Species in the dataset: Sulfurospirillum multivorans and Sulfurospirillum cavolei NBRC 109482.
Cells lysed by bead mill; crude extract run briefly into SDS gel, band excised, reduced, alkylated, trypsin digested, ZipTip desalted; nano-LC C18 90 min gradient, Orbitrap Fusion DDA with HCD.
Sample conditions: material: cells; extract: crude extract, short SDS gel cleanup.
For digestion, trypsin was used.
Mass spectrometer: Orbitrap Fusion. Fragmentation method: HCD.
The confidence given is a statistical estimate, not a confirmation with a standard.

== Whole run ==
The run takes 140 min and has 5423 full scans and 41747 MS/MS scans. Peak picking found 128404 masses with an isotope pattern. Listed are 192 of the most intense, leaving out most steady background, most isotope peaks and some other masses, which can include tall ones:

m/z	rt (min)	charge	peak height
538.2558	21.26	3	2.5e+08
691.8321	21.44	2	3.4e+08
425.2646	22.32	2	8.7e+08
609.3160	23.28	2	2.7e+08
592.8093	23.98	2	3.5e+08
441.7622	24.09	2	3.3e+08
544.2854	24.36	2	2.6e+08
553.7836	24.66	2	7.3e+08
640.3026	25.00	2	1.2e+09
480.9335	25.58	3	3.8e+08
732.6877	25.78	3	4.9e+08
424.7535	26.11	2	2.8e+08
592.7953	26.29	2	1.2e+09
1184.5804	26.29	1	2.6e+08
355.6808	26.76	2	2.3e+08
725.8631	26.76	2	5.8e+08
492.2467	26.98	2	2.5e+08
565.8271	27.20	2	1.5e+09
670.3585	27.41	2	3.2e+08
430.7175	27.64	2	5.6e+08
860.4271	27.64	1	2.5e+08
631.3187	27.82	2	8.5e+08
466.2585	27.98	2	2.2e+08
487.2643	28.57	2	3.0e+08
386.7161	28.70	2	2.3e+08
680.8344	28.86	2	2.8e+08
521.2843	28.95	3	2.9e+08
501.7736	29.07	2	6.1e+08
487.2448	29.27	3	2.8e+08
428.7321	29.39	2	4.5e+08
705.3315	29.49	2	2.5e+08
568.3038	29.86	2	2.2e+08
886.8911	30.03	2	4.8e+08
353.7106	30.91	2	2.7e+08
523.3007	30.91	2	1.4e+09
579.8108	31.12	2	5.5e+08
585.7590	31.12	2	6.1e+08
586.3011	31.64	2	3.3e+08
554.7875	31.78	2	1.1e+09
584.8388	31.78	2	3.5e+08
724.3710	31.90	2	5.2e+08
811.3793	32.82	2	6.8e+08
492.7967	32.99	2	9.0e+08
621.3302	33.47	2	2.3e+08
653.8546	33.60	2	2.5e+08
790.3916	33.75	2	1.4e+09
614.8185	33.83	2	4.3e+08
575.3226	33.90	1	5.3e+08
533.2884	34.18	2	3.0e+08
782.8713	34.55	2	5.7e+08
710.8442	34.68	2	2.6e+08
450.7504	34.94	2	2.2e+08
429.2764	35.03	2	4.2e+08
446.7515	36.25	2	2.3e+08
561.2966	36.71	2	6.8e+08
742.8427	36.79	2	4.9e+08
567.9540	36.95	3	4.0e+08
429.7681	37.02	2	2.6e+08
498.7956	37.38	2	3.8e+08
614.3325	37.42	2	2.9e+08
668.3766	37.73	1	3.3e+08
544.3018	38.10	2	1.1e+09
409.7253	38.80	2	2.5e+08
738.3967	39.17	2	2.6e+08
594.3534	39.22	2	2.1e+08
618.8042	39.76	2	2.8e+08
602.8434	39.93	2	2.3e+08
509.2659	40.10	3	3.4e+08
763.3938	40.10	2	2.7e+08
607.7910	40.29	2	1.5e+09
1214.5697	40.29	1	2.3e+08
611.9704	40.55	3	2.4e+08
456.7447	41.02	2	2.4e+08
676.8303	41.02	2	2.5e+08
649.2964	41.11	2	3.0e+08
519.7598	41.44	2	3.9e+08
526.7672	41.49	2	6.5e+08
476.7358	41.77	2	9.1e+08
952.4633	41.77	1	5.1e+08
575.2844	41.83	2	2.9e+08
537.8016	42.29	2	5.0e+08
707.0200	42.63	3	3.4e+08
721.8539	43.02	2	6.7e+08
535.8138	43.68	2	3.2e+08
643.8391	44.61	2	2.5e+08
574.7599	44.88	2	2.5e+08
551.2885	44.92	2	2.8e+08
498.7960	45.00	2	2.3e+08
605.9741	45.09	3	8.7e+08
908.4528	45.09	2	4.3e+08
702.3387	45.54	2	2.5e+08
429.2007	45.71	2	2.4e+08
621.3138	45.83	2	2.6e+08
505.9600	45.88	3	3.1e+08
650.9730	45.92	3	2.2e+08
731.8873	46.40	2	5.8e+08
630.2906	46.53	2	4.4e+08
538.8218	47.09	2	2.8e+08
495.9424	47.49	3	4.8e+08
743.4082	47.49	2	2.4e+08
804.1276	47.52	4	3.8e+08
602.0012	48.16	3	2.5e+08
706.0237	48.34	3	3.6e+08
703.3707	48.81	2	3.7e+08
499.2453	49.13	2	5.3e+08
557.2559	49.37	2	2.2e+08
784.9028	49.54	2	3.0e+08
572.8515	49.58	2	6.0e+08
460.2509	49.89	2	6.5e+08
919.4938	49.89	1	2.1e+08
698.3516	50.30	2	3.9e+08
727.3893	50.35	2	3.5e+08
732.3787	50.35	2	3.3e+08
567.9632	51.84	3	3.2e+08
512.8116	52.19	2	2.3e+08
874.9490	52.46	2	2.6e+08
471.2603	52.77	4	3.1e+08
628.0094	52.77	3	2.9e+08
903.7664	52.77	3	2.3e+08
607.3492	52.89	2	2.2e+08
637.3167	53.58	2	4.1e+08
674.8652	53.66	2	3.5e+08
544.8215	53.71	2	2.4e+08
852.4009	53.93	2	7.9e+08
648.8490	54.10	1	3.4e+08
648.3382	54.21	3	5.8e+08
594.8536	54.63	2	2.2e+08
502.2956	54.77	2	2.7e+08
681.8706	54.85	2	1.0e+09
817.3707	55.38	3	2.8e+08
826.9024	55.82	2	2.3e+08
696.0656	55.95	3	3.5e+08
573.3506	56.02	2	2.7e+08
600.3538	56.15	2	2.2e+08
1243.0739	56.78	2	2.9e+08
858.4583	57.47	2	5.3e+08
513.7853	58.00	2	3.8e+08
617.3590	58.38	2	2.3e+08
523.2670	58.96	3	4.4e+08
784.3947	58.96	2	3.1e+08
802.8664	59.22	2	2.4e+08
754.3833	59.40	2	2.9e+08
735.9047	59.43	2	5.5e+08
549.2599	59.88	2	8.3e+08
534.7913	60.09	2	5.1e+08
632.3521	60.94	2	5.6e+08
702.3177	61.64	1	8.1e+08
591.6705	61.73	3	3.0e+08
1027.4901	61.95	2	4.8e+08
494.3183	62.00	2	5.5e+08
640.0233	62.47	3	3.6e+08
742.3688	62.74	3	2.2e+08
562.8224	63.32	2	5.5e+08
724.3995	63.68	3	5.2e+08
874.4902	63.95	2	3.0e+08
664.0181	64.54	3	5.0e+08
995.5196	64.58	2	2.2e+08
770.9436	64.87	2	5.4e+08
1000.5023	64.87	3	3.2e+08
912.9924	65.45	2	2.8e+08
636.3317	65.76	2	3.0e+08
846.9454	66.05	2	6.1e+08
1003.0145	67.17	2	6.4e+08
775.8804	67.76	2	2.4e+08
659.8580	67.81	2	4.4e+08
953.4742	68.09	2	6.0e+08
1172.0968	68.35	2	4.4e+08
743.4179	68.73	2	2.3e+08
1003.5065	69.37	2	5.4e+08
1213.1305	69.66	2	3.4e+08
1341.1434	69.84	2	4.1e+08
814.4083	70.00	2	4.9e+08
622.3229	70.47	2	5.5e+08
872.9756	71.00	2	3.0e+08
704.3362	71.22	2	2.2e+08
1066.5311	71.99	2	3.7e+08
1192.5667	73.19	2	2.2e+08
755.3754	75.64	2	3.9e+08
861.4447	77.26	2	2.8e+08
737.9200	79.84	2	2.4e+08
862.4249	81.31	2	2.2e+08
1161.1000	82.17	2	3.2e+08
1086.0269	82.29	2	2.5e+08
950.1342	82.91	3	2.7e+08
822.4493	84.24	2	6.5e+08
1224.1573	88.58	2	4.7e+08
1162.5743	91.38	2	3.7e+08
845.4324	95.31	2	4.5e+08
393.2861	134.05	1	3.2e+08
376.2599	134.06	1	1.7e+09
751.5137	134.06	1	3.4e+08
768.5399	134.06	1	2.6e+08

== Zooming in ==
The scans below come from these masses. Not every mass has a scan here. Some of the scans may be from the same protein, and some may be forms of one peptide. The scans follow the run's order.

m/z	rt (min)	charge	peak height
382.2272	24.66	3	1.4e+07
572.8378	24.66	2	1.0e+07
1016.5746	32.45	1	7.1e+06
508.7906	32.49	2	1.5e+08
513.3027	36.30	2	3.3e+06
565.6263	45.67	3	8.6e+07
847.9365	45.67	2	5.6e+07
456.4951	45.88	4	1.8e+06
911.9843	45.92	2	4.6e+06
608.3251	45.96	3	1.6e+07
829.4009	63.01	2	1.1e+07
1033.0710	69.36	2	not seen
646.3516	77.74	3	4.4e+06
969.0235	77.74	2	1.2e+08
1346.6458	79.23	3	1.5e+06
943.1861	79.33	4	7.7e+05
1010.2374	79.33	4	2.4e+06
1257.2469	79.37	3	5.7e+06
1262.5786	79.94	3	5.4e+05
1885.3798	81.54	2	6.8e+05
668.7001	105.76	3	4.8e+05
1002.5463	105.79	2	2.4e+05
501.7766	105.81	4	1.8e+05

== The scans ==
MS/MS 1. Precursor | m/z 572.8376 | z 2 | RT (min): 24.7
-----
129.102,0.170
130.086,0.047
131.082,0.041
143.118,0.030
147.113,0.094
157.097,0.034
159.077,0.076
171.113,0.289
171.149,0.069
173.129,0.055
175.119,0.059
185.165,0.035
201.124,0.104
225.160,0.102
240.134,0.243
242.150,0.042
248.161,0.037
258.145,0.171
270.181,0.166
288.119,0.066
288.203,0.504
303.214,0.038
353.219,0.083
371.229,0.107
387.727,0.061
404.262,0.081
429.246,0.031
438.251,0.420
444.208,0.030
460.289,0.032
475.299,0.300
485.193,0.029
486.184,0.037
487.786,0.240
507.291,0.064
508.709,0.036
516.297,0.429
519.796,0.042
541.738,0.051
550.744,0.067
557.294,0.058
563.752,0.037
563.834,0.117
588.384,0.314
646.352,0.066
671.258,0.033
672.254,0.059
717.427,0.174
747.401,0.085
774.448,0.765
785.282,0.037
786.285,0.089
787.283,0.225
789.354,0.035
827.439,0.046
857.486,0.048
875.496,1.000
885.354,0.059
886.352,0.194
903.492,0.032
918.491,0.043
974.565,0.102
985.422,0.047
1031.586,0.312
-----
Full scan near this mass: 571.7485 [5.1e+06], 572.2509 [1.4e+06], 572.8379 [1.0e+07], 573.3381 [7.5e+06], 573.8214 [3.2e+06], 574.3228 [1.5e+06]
Leading candidate: IGVTGEIATRK
Confidence: 99%
Peak labels: 129.102 -> y1-H2O, 130.086 -> y1-NH3, 131.082 -> int TG-CO, 143.118 -> a2, 147.113 -> y1, 157.097 -> int GV, 159.077 -> int TG, 171.113 -> b2, 173.129 -> int VT-CO, 201.124 -> int VT, 240.134 -> int GVT-H2O, 258.145 -> int GVT, 270.181 -> b3, 288.119 -> int TGE, 303.214 -> y2, 353.219 -> b4-H2O, 371.229 -> b4, 387.727 -> y7++, 404.262 -> y3, 429.246 -> y8-H2O++, 438.251 -> y8++, 475.299 -> y4, 487.786 -> y9++, 507.291 -> y10-H2O++, 516.297 -> y10++, 557.294 -> b6, 563.834 -> prec-H2O++, 588.384 -> y5, 717.427 -> y6, 774.448 -> y7, 857.486 -> y8-H2O, 875.496 -> y8, 974.565 -> y9, 1031.586 -> y10

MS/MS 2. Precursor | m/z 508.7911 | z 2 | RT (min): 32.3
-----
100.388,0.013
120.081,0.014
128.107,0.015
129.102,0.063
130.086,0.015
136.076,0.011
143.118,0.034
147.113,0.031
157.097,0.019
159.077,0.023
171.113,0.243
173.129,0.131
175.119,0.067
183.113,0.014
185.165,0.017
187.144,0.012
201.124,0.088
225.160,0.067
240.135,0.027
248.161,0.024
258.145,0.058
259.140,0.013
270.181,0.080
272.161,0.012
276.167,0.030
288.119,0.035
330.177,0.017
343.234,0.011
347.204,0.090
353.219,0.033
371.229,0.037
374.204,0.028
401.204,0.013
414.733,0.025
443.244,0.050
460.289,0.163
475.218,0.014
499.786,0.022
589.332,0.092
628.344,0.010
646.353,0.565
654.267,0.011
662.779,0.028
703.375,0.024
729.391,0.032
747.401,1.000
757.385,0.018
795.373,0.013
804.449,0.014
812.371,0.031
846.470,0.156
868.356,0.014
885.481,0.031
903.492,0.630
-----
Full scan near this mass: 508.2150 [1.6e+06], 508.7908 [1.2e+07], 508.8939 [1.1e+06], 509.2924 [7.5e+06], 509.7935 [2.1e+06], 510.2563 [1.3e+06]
Relative to scan 1, this peptide measures about 128.09 Da lighter. The peaks in common include that scan's b2, b3 and b4. Shifted by that mass: that scan's y2 to 175.119 (y1 here), y3 to 276.167 (y2 here), y4 to 347.204 (y3 here), y5 to 460.289 (y4 here), y6 to 589.332 (y5 here).
Leading candidate: IGVTGEIATR
Confidence: 99%
Peak labels: 129.102 -> int GV-CO, 143.118 -> a2, 157.097 -> int GV, 159.077 -> int TG, 171.113 -> b2, 173.129 -> int VT-CO, 175.119 -> y1, 183.113 -> int VT-H2O, 201.124 -> int VT, 240.135 -> int GVT-H2O, 258.145 -> int GVT, 259.140 -> y2-NH3, 270.181 -> b3, 276.167 -> y2, 288.119 -> int TGE, 330.177 -> y3-NH3, 343.234 -> a4, 347.204 -> y3, 353.219 -> b4-H2O, 371.229 -> b4, 374.204 -> y7++, 401.204 -> int TGEI, 414.733 -> y8-H2O++, 443.244 -> y9-H2O++, 460.289 -> y4, 499.786 -> prec-H2O++, 589.332 -> y5, 628.344 -> y6-H2O, 646.353 -> y6, 729.391 -> y7-H2O, 747.401 -> y7, 846.470 -> y8, 885.481 -> y9-H2O, 903.492 -> y9

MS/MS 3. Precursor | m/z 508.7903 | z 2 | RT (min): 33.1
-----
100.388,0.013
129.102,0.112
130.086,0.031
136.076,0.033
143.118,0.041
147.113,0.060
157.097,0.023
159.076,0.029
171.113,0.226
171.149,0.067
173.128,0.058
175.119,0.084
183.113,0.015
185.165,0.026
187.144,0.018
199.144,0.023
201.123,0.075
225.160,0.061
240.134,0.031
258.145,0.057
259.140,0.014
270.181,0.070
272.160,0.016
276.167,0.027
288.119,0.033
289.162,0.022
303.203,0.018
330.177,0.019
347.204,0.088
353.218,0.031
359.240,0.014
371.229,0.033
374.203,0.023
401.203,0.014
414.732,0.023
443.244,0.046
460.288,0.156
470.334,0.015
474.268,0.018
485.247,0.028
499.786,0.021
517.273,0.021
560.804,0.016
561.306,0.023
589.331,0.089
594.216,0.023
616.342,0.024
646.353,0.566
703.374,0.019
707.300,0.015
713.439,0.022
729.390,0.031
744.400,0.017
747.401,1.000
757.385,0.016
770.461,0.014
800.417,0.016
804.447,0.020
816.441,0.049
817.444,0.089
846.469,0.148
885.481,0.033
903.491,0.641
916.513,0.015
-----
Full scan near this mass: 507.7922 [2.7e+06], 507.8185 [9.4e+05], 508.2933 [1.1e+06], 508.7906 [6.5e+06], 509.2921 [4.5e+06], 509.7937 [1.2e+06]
Same precursor as scan 2. Shared peaks include that scan's y3, y4, y5, y6, y7, y7++, y8 and y9.
Leading candidate: IGVTGEIATR
Confidence: 99%
Peak labels: 129.102 -> int GV-CO, 143.118 -> a2, 157.097 -> int GV, 159.076 -> int TG, 171.113 -> b2, 173.128 -> int VT-CO, 175.119 -> y1, 183.113 -> int VT-H2O, 201.123 -> int VT, 240.134 -> int GVT-H2O, 258.145 -> int GVT, 259.140 -> y2-NH3, 270.181 -> b3, 276.167 -> y2, 288.119 -> int TGE, 330.177 -> y3-NH3, 347.204 -> y3, 353.218 -> b4-H2O, 371.229 -> b4, 374.203 -> y7++, 401.203 -> int TGEI, 414.732 -> y8-H2O++, 443.244 -> y9-H2O++, 460.288 -> y4, 499.786 -> prec-H2O++, 589.331 -> y5, 646.353 -> y6, 729.390 -> y7-H2O, 747.401 -> y7, 846.469 -> y8, 885.481 -> y9-H2O, 903.491 -> y9

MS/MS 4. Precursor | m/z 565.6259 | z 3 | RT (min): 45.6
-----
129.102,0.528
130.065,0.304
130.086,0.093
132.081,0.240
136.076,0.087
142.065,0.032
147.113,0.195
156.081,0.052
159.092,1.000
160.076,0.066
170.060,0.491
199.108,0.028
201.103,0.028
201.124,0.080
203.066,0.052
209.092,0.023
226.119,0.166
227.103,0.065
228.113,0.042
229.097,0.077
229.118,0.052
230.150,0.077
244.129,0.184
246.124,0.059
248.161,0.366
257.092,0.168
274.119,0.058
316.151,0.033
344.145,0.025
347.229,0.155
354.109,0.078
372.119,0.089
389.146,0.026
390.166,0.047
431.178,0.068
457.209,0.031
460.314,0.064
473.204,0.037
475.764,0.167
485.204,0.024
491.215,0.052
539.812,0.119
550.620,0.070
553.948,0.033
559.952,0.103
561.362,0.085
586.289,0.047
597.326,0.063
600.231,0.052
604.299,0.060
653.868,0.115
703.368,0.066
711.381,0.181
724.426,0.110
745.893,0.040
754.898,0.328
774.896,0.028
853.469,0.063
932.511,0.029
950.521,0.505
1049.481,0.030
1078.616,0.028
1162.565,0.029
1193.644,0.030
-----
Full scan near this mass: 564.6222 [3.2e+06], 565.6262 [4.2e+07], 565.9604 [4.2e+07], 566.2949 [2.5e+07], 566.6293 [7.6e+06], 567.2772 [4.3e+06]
Leading candidate: WSDLDKPEYTIVTK
Confidence: 99%
Peak labels: 129.102 -> y1-H2O, 130.086 -> y1-NH3, 136.076 -> Imm-Y, 147.113 -> y1, 159.092 -> Imm-W, 199.108 -> int PE-CO, 201.124 -> int VT, 203.066 -> int SD, 209.092 -> int PE-H2O, 227.103 -> int PE, 229.118 -> int DL, 230.150 -> y2-H2O, 244.129 -> int DK, 246.124 -> a2, 248.161 -> y2, 274.119 -> b2, 316.151 -> int SDL, 344.145 -> int DLD, 347.229 -> y3, 389.146 -> b3, 390.166 -> int PEY, 431.178 -> int SDLD, 460.314 -> y4, 475.764 -> y8++, 491.215 -> int PEYT, 539.812 -> y9++, 559.952 -> prec-NH3+++, 561.362 -> y5, 597.326 -> y10++, 604.299 -> int PEYTI, 653.868 -> y11++, 703.368 -> int PEYTIV, 711.381 -> y12++, 724.426 -> y6, 745.893 -> y13-H2O++, 754.898 -> y13++, 853.469 -> y7, 932.511 -> y8-H2O, 950.521 -> y8, 1078.616 -> y9, 1193.644 -> y10

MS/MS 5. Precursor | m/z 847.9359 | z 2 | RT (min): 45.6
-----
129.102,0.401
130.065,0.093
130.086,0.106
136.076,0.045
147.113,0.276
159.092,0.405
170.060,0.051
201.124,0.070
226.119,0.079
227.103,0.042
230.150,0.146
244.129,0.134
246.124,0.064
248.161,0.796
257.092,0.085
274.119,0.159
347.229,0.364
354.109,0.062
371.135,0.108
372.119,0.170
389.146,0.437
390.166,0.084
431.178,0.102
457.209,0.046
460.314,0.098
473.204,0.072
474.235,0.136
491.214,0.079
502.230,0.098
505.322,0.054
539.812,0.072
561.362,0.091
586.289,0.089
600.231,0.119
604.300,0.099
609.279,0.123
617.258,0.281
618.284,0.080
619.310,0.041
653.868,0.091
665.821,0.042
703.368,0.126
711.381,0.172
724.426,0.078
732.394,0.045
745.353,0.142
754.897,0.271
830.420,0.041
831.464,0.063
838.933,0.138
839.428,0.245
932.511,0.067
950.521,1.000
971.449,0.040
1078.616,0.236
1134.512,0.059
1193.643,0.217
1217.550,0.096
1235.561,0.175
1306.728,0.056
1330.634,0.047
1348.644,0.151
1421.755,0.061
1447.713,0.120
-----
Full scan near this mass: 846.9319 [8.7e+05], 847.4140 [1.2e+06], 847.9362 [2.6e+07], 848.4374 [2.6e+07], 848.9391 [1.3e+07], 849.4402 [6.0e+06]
Same neutral mass as scan 4, at another charge and at about the same time. Recurring here: scan 4's y6, y8, y9, y9++, y10, y11++, y12++ and y13++.
Leading candidate: WSDLDKPEYTIVTK
Confidence: 99%
Peak labels: 129.102 -> y1-H2O, 130.086 -> y1-NH3, 136.076 -> Imm-Y, 147.113 -> y1, 159.092 -> Imm-W, 201.124 -> int VT, 227.103 -> int PE, 230.150 -> y2-H2O, 244.129 -> int DK, 246.124 -> a2, 248.161 -> y2, 274.119 -> b2, 347.229 -> y3, 371.135 -> b3-H2O, 389.146 -> b3, 390.166 -> int PEY, 431.178 -> int SDLD, 460.314 -> y4, 474.235 -> a4, 491.214 -> int PEYT, 502.230 -> b4, 539.812 -> y9++, 561.362 -> y5, 604.300 -> int PEYTI, 609.279 -> b10-H2O++, 617.258 -> b5, 618.284 -> b10++, 653.868 -> y11++, 665.821 -> b11-H2O++, 703.368 -> int PEYTIV, 711.381 -> y12++, 724.426 -> y6, 745.353 -> b6, 754.897 -> y13++, 838.933 -> prec-H2O++, 839.428 -> prec-NH3++, 932.511 -> y8-H2O, 950.521 -> y8, 971.449 -> b8, 1078.616 -> y9, 1134.512 -> b9, 1193.643 -> y10, 1217.550 -> b10-H2O, 1235.561 -> b10, 1306.728 -> y11, 1330.634 -> b11-H2O, 1348.644 -> b11, 1421.755 -> y12, 1447.713 -> b12

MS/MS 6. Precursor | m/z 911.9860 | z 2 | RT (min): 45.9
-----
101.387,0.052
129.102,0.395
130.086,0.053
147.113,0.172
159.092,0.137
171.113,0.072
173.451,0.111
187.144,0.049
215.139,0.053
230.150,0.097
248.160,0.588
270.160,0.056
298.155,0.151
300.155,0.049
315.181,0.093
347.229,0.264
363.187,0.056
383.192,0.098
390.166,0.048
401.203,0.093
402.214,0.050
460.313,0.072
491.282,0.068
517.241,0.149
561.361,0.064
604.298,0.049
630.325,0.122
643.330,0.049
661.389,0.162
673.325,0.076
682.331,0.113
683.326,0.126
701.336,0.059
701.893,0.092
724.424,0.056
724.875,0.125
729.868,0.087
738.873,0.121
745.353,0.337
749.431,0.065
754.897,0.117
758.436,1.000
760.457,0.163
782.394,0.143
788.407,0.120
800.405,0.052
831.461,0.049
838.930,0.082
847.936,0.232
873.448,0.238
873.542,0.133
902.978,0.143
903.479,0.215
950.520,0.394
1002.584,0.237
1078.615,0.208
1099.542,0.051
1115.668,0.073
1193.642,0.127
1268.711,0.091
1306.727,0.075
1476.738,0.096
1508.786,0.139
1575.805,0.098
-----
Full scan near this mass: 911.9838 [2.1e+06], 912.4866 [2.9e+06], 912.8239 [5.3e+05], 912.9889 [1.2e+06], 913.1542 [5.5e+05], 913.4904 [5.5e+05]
Compared with scan 5, the neutral mass is about 128.10 Da heavier. Recurring here: that scan's y4, y5, y6, y8, y9, y10, y11 and y13++. Moved by the same mass: that scan's b2 to 402.214 (b3 here), b3 to 517.241 (b4 here), b4 to 630.325 (b5 here), b5 to 745.353 (b6 here), b6 to 873.448 (b7 here).
Leading candidate: KWSDLDKPEYTIVTK
Confidence: 99%
Peak labels: 129.102 -> y1-H2O, 130.086 -> y1-NH3, 147.113 -> y1, 159.092 -> Imm-W, 187.144 -> int TI-CO, 215.139 -> int TI, 230.150 -> y2-H2O, 248.160 -> y2, 298.155 -> b2-NH3, 315.181 -> b2, 347.229 -> y3, 390.166 -> int PEY, 402.214 -> b3, 460.313 -> y4, 517.241 -> b4, 561.361 -> y5, 604.298 -> int PEYTI, 630.325 -> b5, 673.325 -> b11-H2O++, 682.331 -> b11++, 724.424 -> y6, 729.868 -> b12-H2O++, 738.873 -> b12++, 745.353 -> b6, 754.897 -> y13++, 788.407 -> b13++, 838.930 -> b14++, 847.936 -> y14++, 873.448 -> b7, 902.978 -> prec-H2O++, 903.479 -> prec-H2O++ isotope, 950.520 -> y8, 1078.615 -> y9, 1099.542 -> b9, 1193.642 -> y10, 1306.727 -> y11, 1476.738 -> b12, 1508.786 -> y13, 1575.805 -> b13

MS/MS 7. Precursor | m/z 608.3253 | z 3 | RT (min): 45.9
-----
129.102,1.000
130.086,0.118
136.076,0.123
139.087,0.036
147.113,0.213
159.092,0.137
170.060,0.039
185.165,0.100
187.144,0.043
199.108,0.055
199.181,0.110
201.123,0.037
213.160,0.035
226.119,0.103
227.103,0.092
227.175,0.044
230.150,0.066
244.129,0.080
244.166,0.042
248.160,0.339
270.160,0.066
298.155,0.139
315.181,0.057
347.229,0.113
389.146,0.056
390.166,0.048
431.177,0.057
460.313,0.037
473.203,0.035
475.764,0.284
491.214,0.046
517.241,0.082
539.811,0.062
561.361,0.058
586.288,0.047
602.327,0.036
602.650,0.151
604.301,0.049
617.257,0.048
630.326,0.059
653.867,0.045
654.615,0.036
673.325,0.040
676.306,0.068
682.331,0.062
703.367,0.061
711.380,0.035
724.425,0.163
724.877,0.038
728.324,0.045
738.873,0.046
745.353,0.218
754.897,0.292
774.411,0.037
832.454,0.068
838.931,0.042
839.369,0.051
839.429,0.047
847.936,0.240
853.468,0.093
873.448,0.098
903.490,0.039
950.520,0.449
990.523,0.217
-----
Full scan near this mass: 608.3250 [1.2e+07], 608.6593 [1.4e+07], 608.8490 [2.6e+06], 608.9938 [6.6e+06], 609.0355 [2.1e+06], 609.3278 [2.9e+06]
Same neutral mass as scan 6, in a different charge state and at about the same time. Shared peaks include that scan's y2, y3, y4, y5, y6, y8, y13++ and y14++.
Leading candidate: KWSDLDKPEYTIVTK
Confidence: 99%
Peak labels: 129.102 -> y1-H2O, 130.086 -> y1-NH3, 136.076 -> Imm-Y, 147.113 -> y1, 159.092 -> Imm-W, 185.165 -> int IV-CO, 199.108 -> int PE-CO, 201.123 -> int VT, 213.160 -> int IV, 227.103 -> int PE, 230.150 -> y2-H2O, 244.129 -> int DK, 248.160 -> y2, 298.155 -> b2-NH3, 315.181 -> b2, 347.229 -> y3, 389.146 -> int WSD, 390.166 -> int PEY, 431.177 -> int SDLD, 460.313 -> y4, 475.764 -> y8++, 491.214 -> int PEYT, 517.241 -> b4, 539.811 -> y9++, 561.361 -> y5, 602.327 -> prec-H2O+++, 602.650 -> prec-NH3+++, 604.301 -> int PEYTI, 630.326 -> b5, 653.867 -> y11++, 673.325 -> b11-H2O++, 682.331 -> b11++, 703.367 -> int PEYTIV, 711.380 -> y12++, 724.425 -> y6, 728.324 -> b6-NH3, 738.873 -> b12++, 745.353 -> b6, 754.897 -> y13++, 838.931 -> b14++, 839.429 -> y14-NH3++, 847.936 -> y14++, 853.468 -> y7, 873.448 -> b7, 950.520 -> y8

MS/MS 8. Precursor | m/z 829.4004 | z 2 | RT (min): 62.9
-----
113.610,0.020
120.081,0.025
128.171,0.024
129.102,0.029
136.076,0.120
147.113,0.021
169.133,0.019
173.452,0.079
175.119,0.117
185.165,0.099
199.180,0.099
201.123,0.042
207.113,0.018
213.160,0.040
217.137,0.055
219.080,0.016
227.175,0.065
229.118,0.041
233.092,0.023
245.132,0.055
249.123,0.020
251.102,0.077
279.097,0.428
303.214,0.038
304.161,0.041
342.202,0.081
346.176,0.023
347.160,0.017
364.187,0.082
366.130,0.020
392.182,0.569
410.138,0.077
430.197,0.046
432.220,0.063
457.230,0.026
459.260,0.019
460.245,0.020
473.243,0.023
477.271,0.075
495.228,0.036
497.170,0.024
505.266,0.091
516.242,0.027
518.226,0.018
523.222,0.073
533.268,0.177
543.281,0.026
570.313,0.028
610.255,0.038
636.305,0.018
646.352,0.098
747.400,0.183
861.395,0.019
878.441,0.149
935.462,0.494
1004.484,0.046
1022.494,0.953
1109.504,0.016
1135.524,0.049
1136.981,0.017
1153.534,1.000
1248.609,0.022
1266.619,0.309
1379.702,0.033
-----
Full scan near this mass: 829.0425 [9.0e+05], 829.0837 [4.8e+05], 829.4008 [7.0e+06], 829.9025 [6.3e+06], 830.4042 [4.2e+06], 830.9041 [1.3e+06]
Leading candidate: YDIIMSGMTITQER
Confidence: 99%
Peak labels: 136.076 -> Imm-Y, 175.119 -> y1, 199.180 -> int II-CO, 201.123 -> int DI-CO, 217.137 -> int IM-CO, 219.080 -> int MS, 227.175 -> int II, 229.118 -> int DI, 245.132 -> int IM, 251.102 -> a2, 279.097 -> b2, 304.161 -> y2, 342.202 -> int DII, 364.187 -> a3, 392.182 -> b3, 432.220 -> y3, 473.243 -> int DIIM, 477.271 -> a4, 505.266 -> b4, 516.242 -> y4-NH3, 533.268 -> y4, 636.305 -> b5, 646.352 -> y5, 747.400 -> y6, 878.441 -> y7, 935.462 -> y8, 1004.484 -> y9-H2O, 1022.494 -> y9, 1135.524 -> y10-H2O, 1153.534 -> y10, 1248.609 -> y11-H2O, 1266.619 -> y11, 1379.702 -> y12

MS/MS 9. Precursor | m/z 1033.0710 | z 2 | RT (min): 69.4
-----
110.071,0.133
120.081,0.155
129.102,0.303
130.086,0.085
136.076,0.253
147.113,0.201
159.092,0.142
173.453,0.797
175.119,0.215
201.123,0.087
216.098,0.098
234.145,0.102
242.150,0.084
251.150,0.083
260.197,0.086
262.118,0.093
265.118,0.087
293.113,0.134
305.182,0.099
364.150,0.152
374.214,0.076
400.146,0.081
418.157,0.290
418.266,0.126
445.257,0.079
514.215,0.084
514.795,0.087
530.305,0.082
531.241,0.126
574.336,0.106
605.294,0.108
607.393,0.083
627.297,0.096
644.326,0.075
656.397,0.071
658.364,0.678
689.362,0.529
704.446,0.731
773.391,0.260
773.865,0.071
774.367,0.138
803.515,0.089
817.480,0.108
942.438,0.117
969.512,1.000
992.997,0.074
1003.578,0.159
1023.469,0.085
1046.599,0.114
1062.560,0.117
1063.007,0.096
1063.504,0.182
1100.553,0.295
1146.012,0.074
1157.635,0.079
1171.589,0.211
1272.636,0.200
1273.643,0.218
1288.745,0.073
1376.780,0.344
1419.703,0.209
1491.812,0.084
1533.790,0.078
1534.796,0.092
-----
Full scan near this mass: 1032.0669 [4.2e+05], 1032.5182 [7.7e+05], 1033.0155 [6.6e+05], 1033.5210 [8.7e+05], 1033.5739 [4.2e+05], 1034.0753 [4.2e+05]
Leading candidate: KINFADPYISVGQTILASK
Confidence: 99%
Peak labels: 120.081 -> Imm-F, 129.102 -> y1-H2O, 130.086 -> y1-NH3, 136.076 -> Imm-Y, 147.113 -> y1, 234.145 -> y2, 305.182 -> y3, 418.266 -> y4, 574.336 -> b5, 689.362 -> b6, 817.480 -> y8, 1003.578 -> y10, 1062.560 -> b9, 1376.780 -> y13, 1491.812 -> y14, 1534.796 -> b14

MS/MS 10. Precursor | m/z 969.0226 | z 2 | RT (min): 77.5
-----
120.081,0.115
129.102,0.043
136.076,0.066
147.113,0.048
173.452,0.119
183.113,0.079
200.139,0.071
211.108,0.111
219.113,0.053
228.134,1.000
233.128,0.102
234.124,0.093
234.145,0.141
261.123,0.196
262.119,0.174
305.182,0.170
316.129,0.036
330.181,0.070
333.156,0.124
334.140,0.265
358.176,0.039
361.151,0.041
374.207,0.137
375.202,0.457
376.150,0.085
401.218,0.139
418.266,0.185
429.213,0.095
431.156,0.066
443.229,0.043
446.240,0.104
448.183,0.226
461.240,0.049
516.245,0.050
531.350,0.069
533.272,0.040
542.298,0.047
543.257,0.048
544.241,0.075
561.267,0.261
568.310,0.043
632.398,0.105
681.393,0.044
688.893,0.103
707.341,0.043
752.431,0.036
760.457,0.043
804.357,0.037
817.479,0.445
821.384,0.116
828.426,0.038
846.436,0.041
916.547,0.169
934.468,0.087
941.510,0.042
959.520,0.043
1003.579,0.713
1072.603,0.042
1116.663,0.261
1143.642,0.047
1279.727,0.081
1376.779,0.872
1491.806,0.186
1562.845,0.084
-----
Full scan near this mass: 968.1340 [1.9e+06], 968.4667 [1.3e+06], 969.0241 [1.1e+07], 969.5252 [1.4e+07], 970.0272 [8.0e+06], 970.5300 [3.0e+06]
Relative to scan 9, the neutral mass is about 128.10 Da lighter. The peaks in common include scan 9's y1, y2, y3, y4, y8, y10, y13 and y14. Shifted by that mass: that scan's b5 to 446.240 (b4 here), b6 to 561.267 (b5 here), b9 to 934.468 (b8 here).
Leading candidate: INFADPYISVGQTILASK
Confidence: 99%
Peak labels: 120.081 -> Imm-F, 129.102 -> y1-H2O, 136.076 -> Imm-Y, 147.113 -> y1, 200.139 -> a2, 211.108 -> b2-NH3, 219.113 -> int FA, 228.134 -> b2, 233.128 -> int PY-CO, 234.124 -> int NF-CO, 234.145 -> y2, 261.123 -> int PY, 262.119 -> int NF, 305.182 -> y3, 333.156 -> int NFA, 334.140 -> int FAD, 358.176 -> b3-NH3, 374.207 -> int PYI, 375.202 -> b3, 376.150 -> int DPY, 418.266 -> y4, 429.213 -> b4-NH3, 446.240 -> b4, 448.183 -> int NFAD, 461.240 -> int PYIS, 531.350 -> y5, 533.272 -> a5, 543.257 -> b5-H2O, 544.241 -> b5-NH3, 561.267 -> b5, 632.398 -> y6, 688.893 -> y13++, 760.457 -> y7, 804.357 -> b7-NH3, 817.479 -> y8, 821.384 -> b7, 916.547 -> y9, 934.468 -> b8, 1003.579 -> y10, 1116.663 -> y11, 1279.727 -> y12, 1376.779 -> y13, 1491.806 -> y14, 1562.845 -> y15

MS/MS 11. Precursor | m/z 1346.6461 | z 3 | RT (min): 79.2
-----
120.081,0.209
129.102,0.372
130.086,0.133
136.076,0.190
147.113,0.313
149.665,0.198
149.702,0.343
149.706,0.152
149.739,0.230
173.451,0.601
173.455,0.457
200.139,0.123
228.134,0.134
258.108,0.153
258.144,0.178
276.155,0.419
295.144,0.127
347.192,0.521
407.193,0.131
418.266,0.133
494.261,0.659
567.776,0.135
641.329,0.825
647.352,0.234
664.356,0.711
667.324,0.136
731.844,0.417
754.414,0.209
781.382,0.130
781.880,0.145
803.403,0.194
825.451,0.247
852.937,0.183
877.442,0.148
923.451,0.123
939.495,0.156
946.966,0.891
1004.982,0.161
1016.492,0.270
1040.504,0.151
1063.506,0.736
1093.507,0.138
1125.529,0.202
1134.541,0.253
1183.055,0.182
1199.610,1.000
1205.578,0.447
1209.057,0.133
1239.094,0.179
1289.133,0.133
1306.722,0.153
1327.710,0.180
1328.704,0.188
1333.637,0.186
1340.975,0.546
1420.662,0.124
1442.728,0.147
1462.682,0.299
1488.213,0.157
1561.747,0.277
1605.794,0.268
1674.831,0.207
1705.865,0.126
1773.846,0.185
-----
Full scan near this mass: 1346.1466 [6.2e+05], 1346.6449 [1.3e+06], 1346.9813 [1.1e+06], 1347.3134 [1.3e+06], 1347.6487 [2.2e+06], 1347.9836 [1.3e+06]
Leading candidate: IRTFETEADAAQEVLNGNADGMVYDKPYNAIFFAEK
Confidence: 99%
Peak labels: 120.081 -> Imm-F, 129.102 -> y1-H2O, 130.086 -> y1-NH3, 136.076 -> Imm-Y, 147.113 -> y1, 200.139 -> int LN-CO, 228.134 -> int LN, 258.108 -> int QE, 258.144 -> y2-H2O, 276.155 -> y2, 295.144 -> int FF, 347.192 -> y3, 407.193 -> int YDK, 494.261 -> y4, 567.776 -> b10++, 641.329 -> y5, 647.352 -> b5, 664.356 -> y11++, 667.324 -> b12++, 731.844 -> b13++, 754.414 -> y6, 781.382 -> b14++, 781.880 -> b14++ isotope, 803.403 -> y13++, 825.451 -> y7, 852.937 -> y14++, 877.442 -> b7, 923.451 -> b17++, 939.495 -> y8, 946.966 -> y16++, 1063.506 -> b9, 1093.507 -> b21-NH3++, 1125.529 -> y20++, 1134.541 -> b10, 1199.610 -> y10, 1205.578 -> b11, 1239.094 -> y22++, 1327.710 -> y11, 1328.704 -> y11 isotope, 1333.637 -> b12, 1340.975 -> prec-NH3+++, 1442.728 -> y12, 1462.682 -> b13, 1488.213 -> y27++, 1561.747 -> b14, 1605.794 -> y13, 1674.831 -> b15

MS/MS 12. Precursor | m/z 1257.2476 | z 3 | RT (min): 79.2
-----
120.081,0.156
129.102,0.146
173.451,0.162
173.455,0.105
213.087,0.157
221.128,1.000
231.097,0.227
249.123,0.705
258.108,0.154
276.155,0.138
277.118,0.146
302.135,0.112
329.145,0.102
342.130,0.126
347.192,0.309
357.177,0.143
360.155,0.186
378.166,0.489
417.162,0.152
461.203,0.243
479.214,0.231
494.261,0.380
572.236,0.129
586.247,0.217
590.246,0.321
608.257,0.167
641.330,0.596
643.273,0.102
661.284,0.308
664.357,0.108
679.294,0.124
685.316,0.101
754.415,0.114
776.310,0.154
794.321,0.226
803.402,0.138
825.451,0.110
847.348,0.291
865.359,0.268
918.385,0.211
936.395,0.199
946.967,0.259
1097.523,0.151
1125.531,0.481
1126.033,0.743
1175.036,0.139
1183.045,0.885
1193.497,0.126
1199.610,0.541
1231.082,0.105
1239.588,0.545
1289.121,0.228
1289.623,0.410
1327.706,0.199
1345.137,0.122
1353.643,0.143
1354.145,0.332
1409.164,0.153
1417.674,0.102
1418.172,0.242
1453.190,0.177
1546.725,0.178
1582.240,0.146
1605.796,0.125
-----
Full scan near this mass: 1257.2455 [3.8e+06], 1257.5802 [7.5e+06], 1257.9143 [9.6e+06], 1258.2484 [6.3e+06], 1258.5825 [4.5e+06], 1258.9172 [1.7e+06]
Compared with scan 11, this peptide measures about 268.20 Da lighter. The peaks in common include scan 11's y7, y10, y11, y11++, y13, y13++, y16++ and y20++.
Leading candidate: TFETEADAAQEVLN[+0.9840]GNADGMVYDKPYNAIFFAEK
Confidence: 90%
Lower-ranked matches: TFETEADAAQEVLNGN[+0.9840]ADGMVYDKPYNAIFFAEK (confidence 5%)
Peak labels, taking the likeliest candidate: 120.081 -> Imm-F, 129.102 -> y1-H2O, 213.087 -> int ET-H2O, 221.128 -> a2, 231.097 -> int ET, 249.123 -> b2, 258.108 -> int QE, 276.155 -> y2, 277.118 -> int FE, 302.135 -> int TEA, 329.145 -> int AQE, 347.192 -> y3, 357.177 -> int QEV, 360.155 -> b3-H2O, 378.166 -> b3, 417.162 -> int TEAD, 461.203 -> b4-H2O, 479.214 -> b4, 494.261 -> y4, 590.246 -> b5-H2O, 608.257 -> b5, 641.330 -> y5, 661.284 -> b6-H2O, 664.357 -> y11++, 679.294 -> b6, 754.415 -> y6, 776.310 -> b7-H2O, 794.321 -> b7, 803.402 -> y13++, 825.451 -> y7, 847.348 -> b8-H2O, 865.359 -> b8, 918.385 -> b9-H2O, 936.395 -> b9, 946.967 -> y16++, 1125.531 -> y20++, 1126.033 -> y20++ isotope, 1183.045 -> y21++, 1193.497 -> b11, 1199.610 -> y10, 1231.082 -> y22-NH3++, 1239.588 -> y22++, 1289.121 -> y23++, 1289.623 -> y23++ isotope, 1327.706 -> y11, 1345.137 -> y24-NH3++, 1353.643 -> y24++, 1354.145 -> y24++ isotope, 1409.164 -> y25-NH3++, 1417.674 -> y25++, 1418.172 -> y25++ isotope, 1453.190 -> y26++, 1605.796 -> y13

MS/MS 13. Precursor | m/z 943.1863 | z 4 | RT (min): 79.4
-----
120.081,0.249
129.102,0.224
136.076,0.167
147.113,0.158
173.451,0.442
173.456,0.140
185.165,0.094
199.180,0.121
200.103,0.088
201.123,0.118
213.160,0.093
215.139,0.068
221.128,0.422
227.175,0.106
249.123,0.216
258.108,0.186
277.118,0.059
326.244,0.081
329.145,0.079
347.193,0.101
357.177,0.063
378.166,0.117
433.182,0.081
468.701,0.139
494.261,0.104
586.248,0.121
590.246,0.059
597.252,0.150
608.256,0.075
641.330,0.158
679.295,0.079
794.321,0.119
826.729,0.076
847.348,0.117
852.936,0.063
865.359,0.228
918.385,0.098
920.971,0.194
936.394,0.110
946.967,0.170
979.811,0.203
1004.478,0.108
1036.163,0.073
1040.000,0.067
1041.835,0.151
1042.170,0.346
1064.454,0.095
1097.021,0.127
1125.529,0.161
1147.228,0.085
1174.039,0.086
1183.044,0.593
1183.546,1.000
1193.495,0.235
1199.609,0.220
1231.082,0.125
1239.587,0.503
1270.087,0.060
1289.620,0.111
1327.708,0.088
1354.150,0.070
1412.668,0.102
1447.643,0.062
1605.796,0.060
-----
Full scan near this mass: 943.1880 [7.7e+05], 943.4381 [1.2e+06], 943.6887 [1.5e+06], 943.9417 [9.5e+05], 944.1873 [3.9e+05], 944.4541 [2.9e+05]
Same neutral mass as scan 12, in a different charge state and at about the same time. Recurring here: scan 12's y5, y10, y11, y13, y16++, y20++, y21++ and y22++.
Leading candidate: TFETEADAAQEVLN[+0.9840]GNADGMVYDKPYNAIFFAEK
Confidence: 90%
Peak labels: 120.081 -> Imm-F, 129.102 -> y1-H2O, 136.076 -> Imm-Y, 147.113 -> y1, 185.165 -> int VL-CO, 200.103 -> int AQ, 213.160 -> int VL, 221.128 -> a2, 249.123 -> b2, 258.108 -> int QE, 277.118 -> int FE, 329.145 -> int AQE, 347.193 -> y3, 357.177 -> int QEV, 378.166 -> b3, 494.261 -> y4, 590.246 -> b5-H2O, 608.256 -> b5, 641.330 -> y5, 679.295 -> b6, 794.321 -> b7, 826.729 -> y22+++, 847.348 -> b8-H2O, 852.936 -> y14++, 865.359 -> b8, 918.385 -> b9-H2O, 936.394 -> b9, 946.967 -> y16++, 1004.478 -> y17++, 1040.000 -> y18++, 1064.454 -> b10, 1097.021 -> y19++, 1125.529 -> y20++, 1174.039 -> y21-H2O++, 1183.044 -> y21++, 1183.546 -> y21++ isotope, 1193.495 -> b11, 1199.609 -> y10, 1231.082 -> y22-NH3++, 1239.587 -> y22++, 1327.708 -> y11, 1605.796 -> y13

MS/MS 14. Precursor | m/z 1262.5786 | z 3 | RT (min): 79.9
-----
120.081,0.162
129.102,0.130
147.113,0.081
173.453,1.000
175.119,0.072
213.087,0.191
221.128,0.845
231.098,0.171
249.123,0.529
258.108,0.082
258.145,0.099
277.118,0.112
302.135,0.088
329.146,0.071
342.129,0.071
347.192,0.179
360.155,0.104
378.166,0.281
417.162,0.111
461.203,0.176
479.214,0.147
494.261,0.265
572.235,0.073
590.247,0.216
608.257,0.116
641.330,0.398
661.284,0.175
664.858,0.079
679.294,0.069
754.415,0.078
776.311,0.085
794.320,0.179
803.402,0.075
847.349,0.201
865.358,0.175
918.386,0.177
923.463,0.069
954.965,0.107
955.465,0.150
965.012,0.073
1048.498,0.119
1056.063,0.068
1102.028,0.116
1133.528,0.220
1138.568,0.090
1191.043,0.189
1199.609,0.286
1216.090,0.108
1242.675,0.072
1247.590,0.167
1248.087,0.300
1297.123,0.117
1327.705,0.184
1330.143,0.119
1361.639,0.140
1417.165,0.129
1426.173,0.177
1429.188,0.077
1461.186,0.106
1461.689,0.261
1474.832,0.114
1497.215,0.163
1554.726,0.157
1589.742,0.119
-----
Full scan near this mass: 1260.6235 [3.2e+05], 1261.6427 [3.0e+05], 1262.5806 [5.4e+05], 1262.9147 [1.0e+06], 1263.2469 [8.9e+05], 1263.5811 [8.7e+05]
Compared with scan 12, this peptide measures about 15.99 Da heavier. Recurring here: scan 12's b8, y3, y4, y5, y6, y10, y11 and y13++. Shifted by that mass, divided by the ion's charge: that scan's y16++ to 954.965, y20++ to 1133.528, y21++ to 1191.043, y22++ to 1247.590, y23++ to 1297.123.
Leading candidate: TFETEADAAQEVLN[+0.9840]GNADGM[+15.9949]VYDKPYNAIFFAEK
Confidence: 95%
Peak labels: 120.081 -> Imm-F, 129.102 -> y1-H2O, 147.113 -> y1, 213.087 -> int ET-H2O, 221.128 -> a2, 231.098 -> int ET, 249.123 -> b2, 258.108 -> int QE, 258.145 -> y2-H2O, 277.118 -> int FE, 302.135 -> int TEA, 329.146 -> int AQE, 347.192 -> y3, 360.155 -> b3-H2O, 378.166 -> b3, 417.162 -> int TEAD, 461.203 -> b4-H2O, 479.214 -> b4, 494.261 -> y4, 590.247 -> b5-H2O, 608.257 -> b5, 641.330 -> y5, 661.284 -> b6-H2O, 679.294 -> b6, 754.415 -> y6, 776.311 -> b7-H2O, 794.320 -> b7, 803.402 -> y13++, 847.349 -> b8-H2O, 865.358 -> b8, 918.386 -> b9-H2O, 954.965 -> y16++, 955.465 -> y16++ isotope, 1133.528 -> y20++, 1191.043 -> y21++, 1199.609 -> y10, 1247.590 -> y22++, 1248.087 -> y22++ isotope, 1297.123 -> y23++, 1327.705 -> y11, 1361.639 -> y24++, 1417.165 -> y25-NH3++, 1429.188 -> y26-CH4SO++, 1461.186 -> y26++, 1461.689 -> y26++ isotope, 1589.742 -> y29++

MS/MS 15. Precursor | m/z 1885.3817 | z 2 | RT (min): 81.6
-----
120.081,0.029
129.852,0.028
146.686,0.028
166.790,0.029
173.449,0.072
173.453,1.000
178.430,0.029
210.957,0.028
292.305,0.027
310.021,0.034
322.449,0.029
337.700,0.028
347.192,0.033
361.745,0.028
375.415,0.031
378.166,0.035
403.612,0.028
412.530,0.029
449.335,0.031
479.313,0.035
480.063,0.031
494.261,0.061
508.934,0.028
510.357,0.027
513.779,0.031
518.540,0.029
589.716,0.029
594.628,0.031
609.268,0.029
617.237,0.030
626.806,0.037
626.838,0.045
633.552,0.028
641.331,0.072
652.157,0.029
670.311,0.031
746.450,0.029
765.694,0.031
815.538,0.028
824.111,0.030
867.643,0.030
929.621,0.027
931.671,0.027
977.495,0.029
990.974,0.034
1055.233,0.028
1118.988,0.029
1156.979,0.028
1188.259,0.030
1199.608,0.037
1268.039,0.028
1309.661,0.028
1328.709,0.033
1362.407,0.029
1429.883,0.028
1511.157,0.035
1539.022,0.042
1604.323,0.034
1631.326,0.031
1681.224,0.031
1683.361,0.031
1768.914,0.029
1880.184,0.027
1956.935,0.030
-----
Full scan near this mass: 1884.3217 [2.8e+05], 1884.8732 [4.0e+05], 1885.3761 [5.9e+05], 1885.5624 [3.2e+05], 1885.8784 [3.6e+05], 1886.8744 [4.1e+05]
Leading candidate: TFETEADAAQEVLNGNADGMVYDKPYNAIFFAEK as its M+1 isotope
Confidence: 55%
Lower-ranked matches: anything else (confidence 45%)
Peak labels: 120.081 -> Imm-F, 347.192 -> y3, 378.166 -> b3, 494.261 -> y4, 641.331 -> y5, 1199.608 -> y10

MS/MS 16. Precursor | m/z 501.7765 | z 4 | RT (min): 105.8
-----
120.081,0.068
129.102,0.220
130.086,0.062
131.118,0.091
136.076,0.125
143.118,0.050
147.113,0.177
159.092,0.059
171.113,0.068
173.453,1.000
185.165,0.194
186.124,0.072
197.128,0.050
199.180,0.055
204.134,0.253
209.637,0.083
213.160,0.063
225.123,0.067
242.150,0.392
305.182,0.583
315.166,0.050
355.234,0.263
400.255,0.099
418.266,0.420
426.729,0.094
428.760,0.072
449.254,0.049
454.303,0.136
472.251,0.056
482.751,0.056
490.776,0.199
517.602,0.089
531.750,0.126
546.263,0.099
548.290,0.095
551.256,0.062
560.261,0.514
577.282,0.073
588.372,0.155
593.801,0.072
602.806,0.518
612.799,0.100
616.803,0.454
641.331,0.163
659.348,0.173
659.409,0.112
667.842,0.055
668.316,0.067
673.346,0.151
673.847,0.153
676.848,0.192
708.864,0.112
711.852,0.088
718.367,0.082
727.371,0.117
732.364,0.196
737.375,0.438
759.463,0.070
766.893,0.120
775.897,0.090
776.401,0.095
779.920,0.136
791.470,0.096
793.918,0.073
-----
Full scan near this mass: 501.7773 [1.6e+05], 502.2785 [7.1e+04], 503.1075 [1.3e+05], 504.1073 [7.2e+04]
Leading candidate: LQLVPTAWDGIIAGLLTGK + a calcium ion in place of two protons (+37.947 Da) (site open)
Confidence: 90%
Peak labels: 129.102 -> y1-H2O, 130.086 -> y1-NH3, 147.113 -> y1, 159.092 -> Imm-W, 186.124 -> y2-H2O, 204.134 -> y2, 209.637 -> y4++, 225.123 -> b2-NH3, 242.150 -> b2, 305.182 -> y3, 355.234 -> b3, 400.255 -> y4-H2O, 418.266 -> y4, 454.303 -> b4, 548.290 -> y11++, 588.372 -> y6, 641.331 -> y12++, 659.409 -> y7, 667.842 -> y13-H2O++, 676.848 -> y13++, 718.367 -> y14-H2O++, 727.371 -> y14++, 766.893 -> y15-H2O++, 775.897 -> y15++, 776.401 -> y15++ isotope

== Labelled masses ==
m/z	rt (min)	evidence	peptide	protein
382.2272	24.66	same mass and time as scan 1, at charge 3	IGVTGEIATRK	Glutamine-binding periplasmic protein (A0AA86AJM3)
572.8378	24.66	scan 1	IGVTGEIATRK	Glutamine-binding periplasmic protein (A0AA86AJM3)
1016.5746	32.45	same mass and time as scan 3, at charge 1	IGVTGEIATR	Glutamine-binding periplasmic protein (A0AA86AJM3)
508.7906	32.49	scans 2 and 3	IGVTGEIATR	Glutamine-binding periplasmic protein (A0AA86AJM3)
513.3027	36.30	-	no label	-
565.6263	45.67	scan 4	WSDLDKPEYTIVTK	Glutamine-binding periplasmic protein (A0AA86AJM3)
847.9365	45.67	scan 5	WSDLDKPEYTIVTK	Glutamine-binding periplasmic protein (A0AA86AJM3)
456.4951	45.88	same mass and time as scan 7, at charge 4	KWSDLDKPEYTIVTK	Glutamine-binding periplasmic protein (A0AA86AJM3)
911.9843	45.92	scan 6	KWSDLDKPEYTIVTK	Glutamine-binding periplasmic protein (A0AA86AJM3)
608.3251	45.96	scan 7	KWSDLDKPEYTIVTK	Glutamine-binding periplasmic protein (A0AA86AJM3)
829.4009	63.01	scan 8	YDIIMSGMTITQER	Glutamine-binding periplasmic protein (A0AA86AJM3)
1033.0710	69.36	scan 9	KINFADPYISVGQTILASK	Glutamine-binding periplasmic protein (A0AA86AJM3)
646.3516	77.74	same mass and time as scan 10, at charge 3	INFADPYISVGQTILASK	Glutamine-binding periplasmic protein (A0AA86AJM3)
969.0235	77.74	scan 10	INFADPYISVGQTILASK	Glutamine-binding periplasmic protein (A0AA86AJM3)
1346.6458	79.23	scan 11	IRTFETEADAAQEVLNGNADGMVYDKPYNAIFFAEK	Glutamine-binding periplasmic protein (A0AA86AJM3)
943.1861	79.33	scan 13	TFETEADAAQEVLN[+0.9840]GNADGMVYDKPYNAIFFAEK	Glutamine-binding periplasmic protein (A0AA86AJM3)
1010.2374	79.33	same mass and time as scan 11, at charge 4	IRTFETEADAAQEVLNGNADGMVYDKPYNAIFFAEK	Glutamine-binding periplasmic protein (A0AA86AJM3)
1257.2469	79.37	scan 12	TFETEADAAQEVLN[+0.9840]GNADGMVYDKPYNAIFFAEK (site uncertain)	Glutamine-binding periplasmic protein (A0AA86AJM3)
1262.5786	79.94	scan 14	TFETEADAAQEVLN[+0.9840]GNADGM[+15.9949]VYDKPYNAIFFAEK	Glutamine-binding periplasmic protein (A0AA86AJM3)
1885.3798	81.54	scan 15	TFETEADAAQEVLNGNADGMVYDKPYNAIFFAEK as its M+1 isotope (uncertain)	Glutamine-binding periplasmic protein (A0AA86AJM3), if the peptide is right
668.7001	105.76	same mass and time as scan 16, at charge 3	LQLVPTAWDGIIAGLLTGK, carrying a calcium ion in place of two protons (+37.947 Da) at an undetermined site	Glutamine-binding periplasmic protein (A0AA86AJM3)
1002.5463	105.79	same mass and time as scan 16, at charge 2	LQLVPTAWDGIIAGLLTGK with a calcium ion in place of two protons (+37.947 Da) (unlocalised)	Glutamine-binding periplasmic protein (A0AA86AJM3)
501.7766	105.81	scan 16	LQLVPTAWDGIIAGLLTGK + a calcium ion in place of two protons (+37.947 Da) (site open)	Glutamine-binding periplasmic protein (A0AA86AJM3)

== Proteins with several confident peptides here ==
- Scans 1, 2, 3, 4, 5, 6, 7, 8, 9, 10, 11, 12, 13, 14 and 16: 10 peptides of Glutamine-binding periplasmic protein (SMUL_0182, A0AA86AJM3). These scans cover residues 77-109, 112-130, 136-161 and 168-203 of its 266 residues. Scan 15 may belong here too.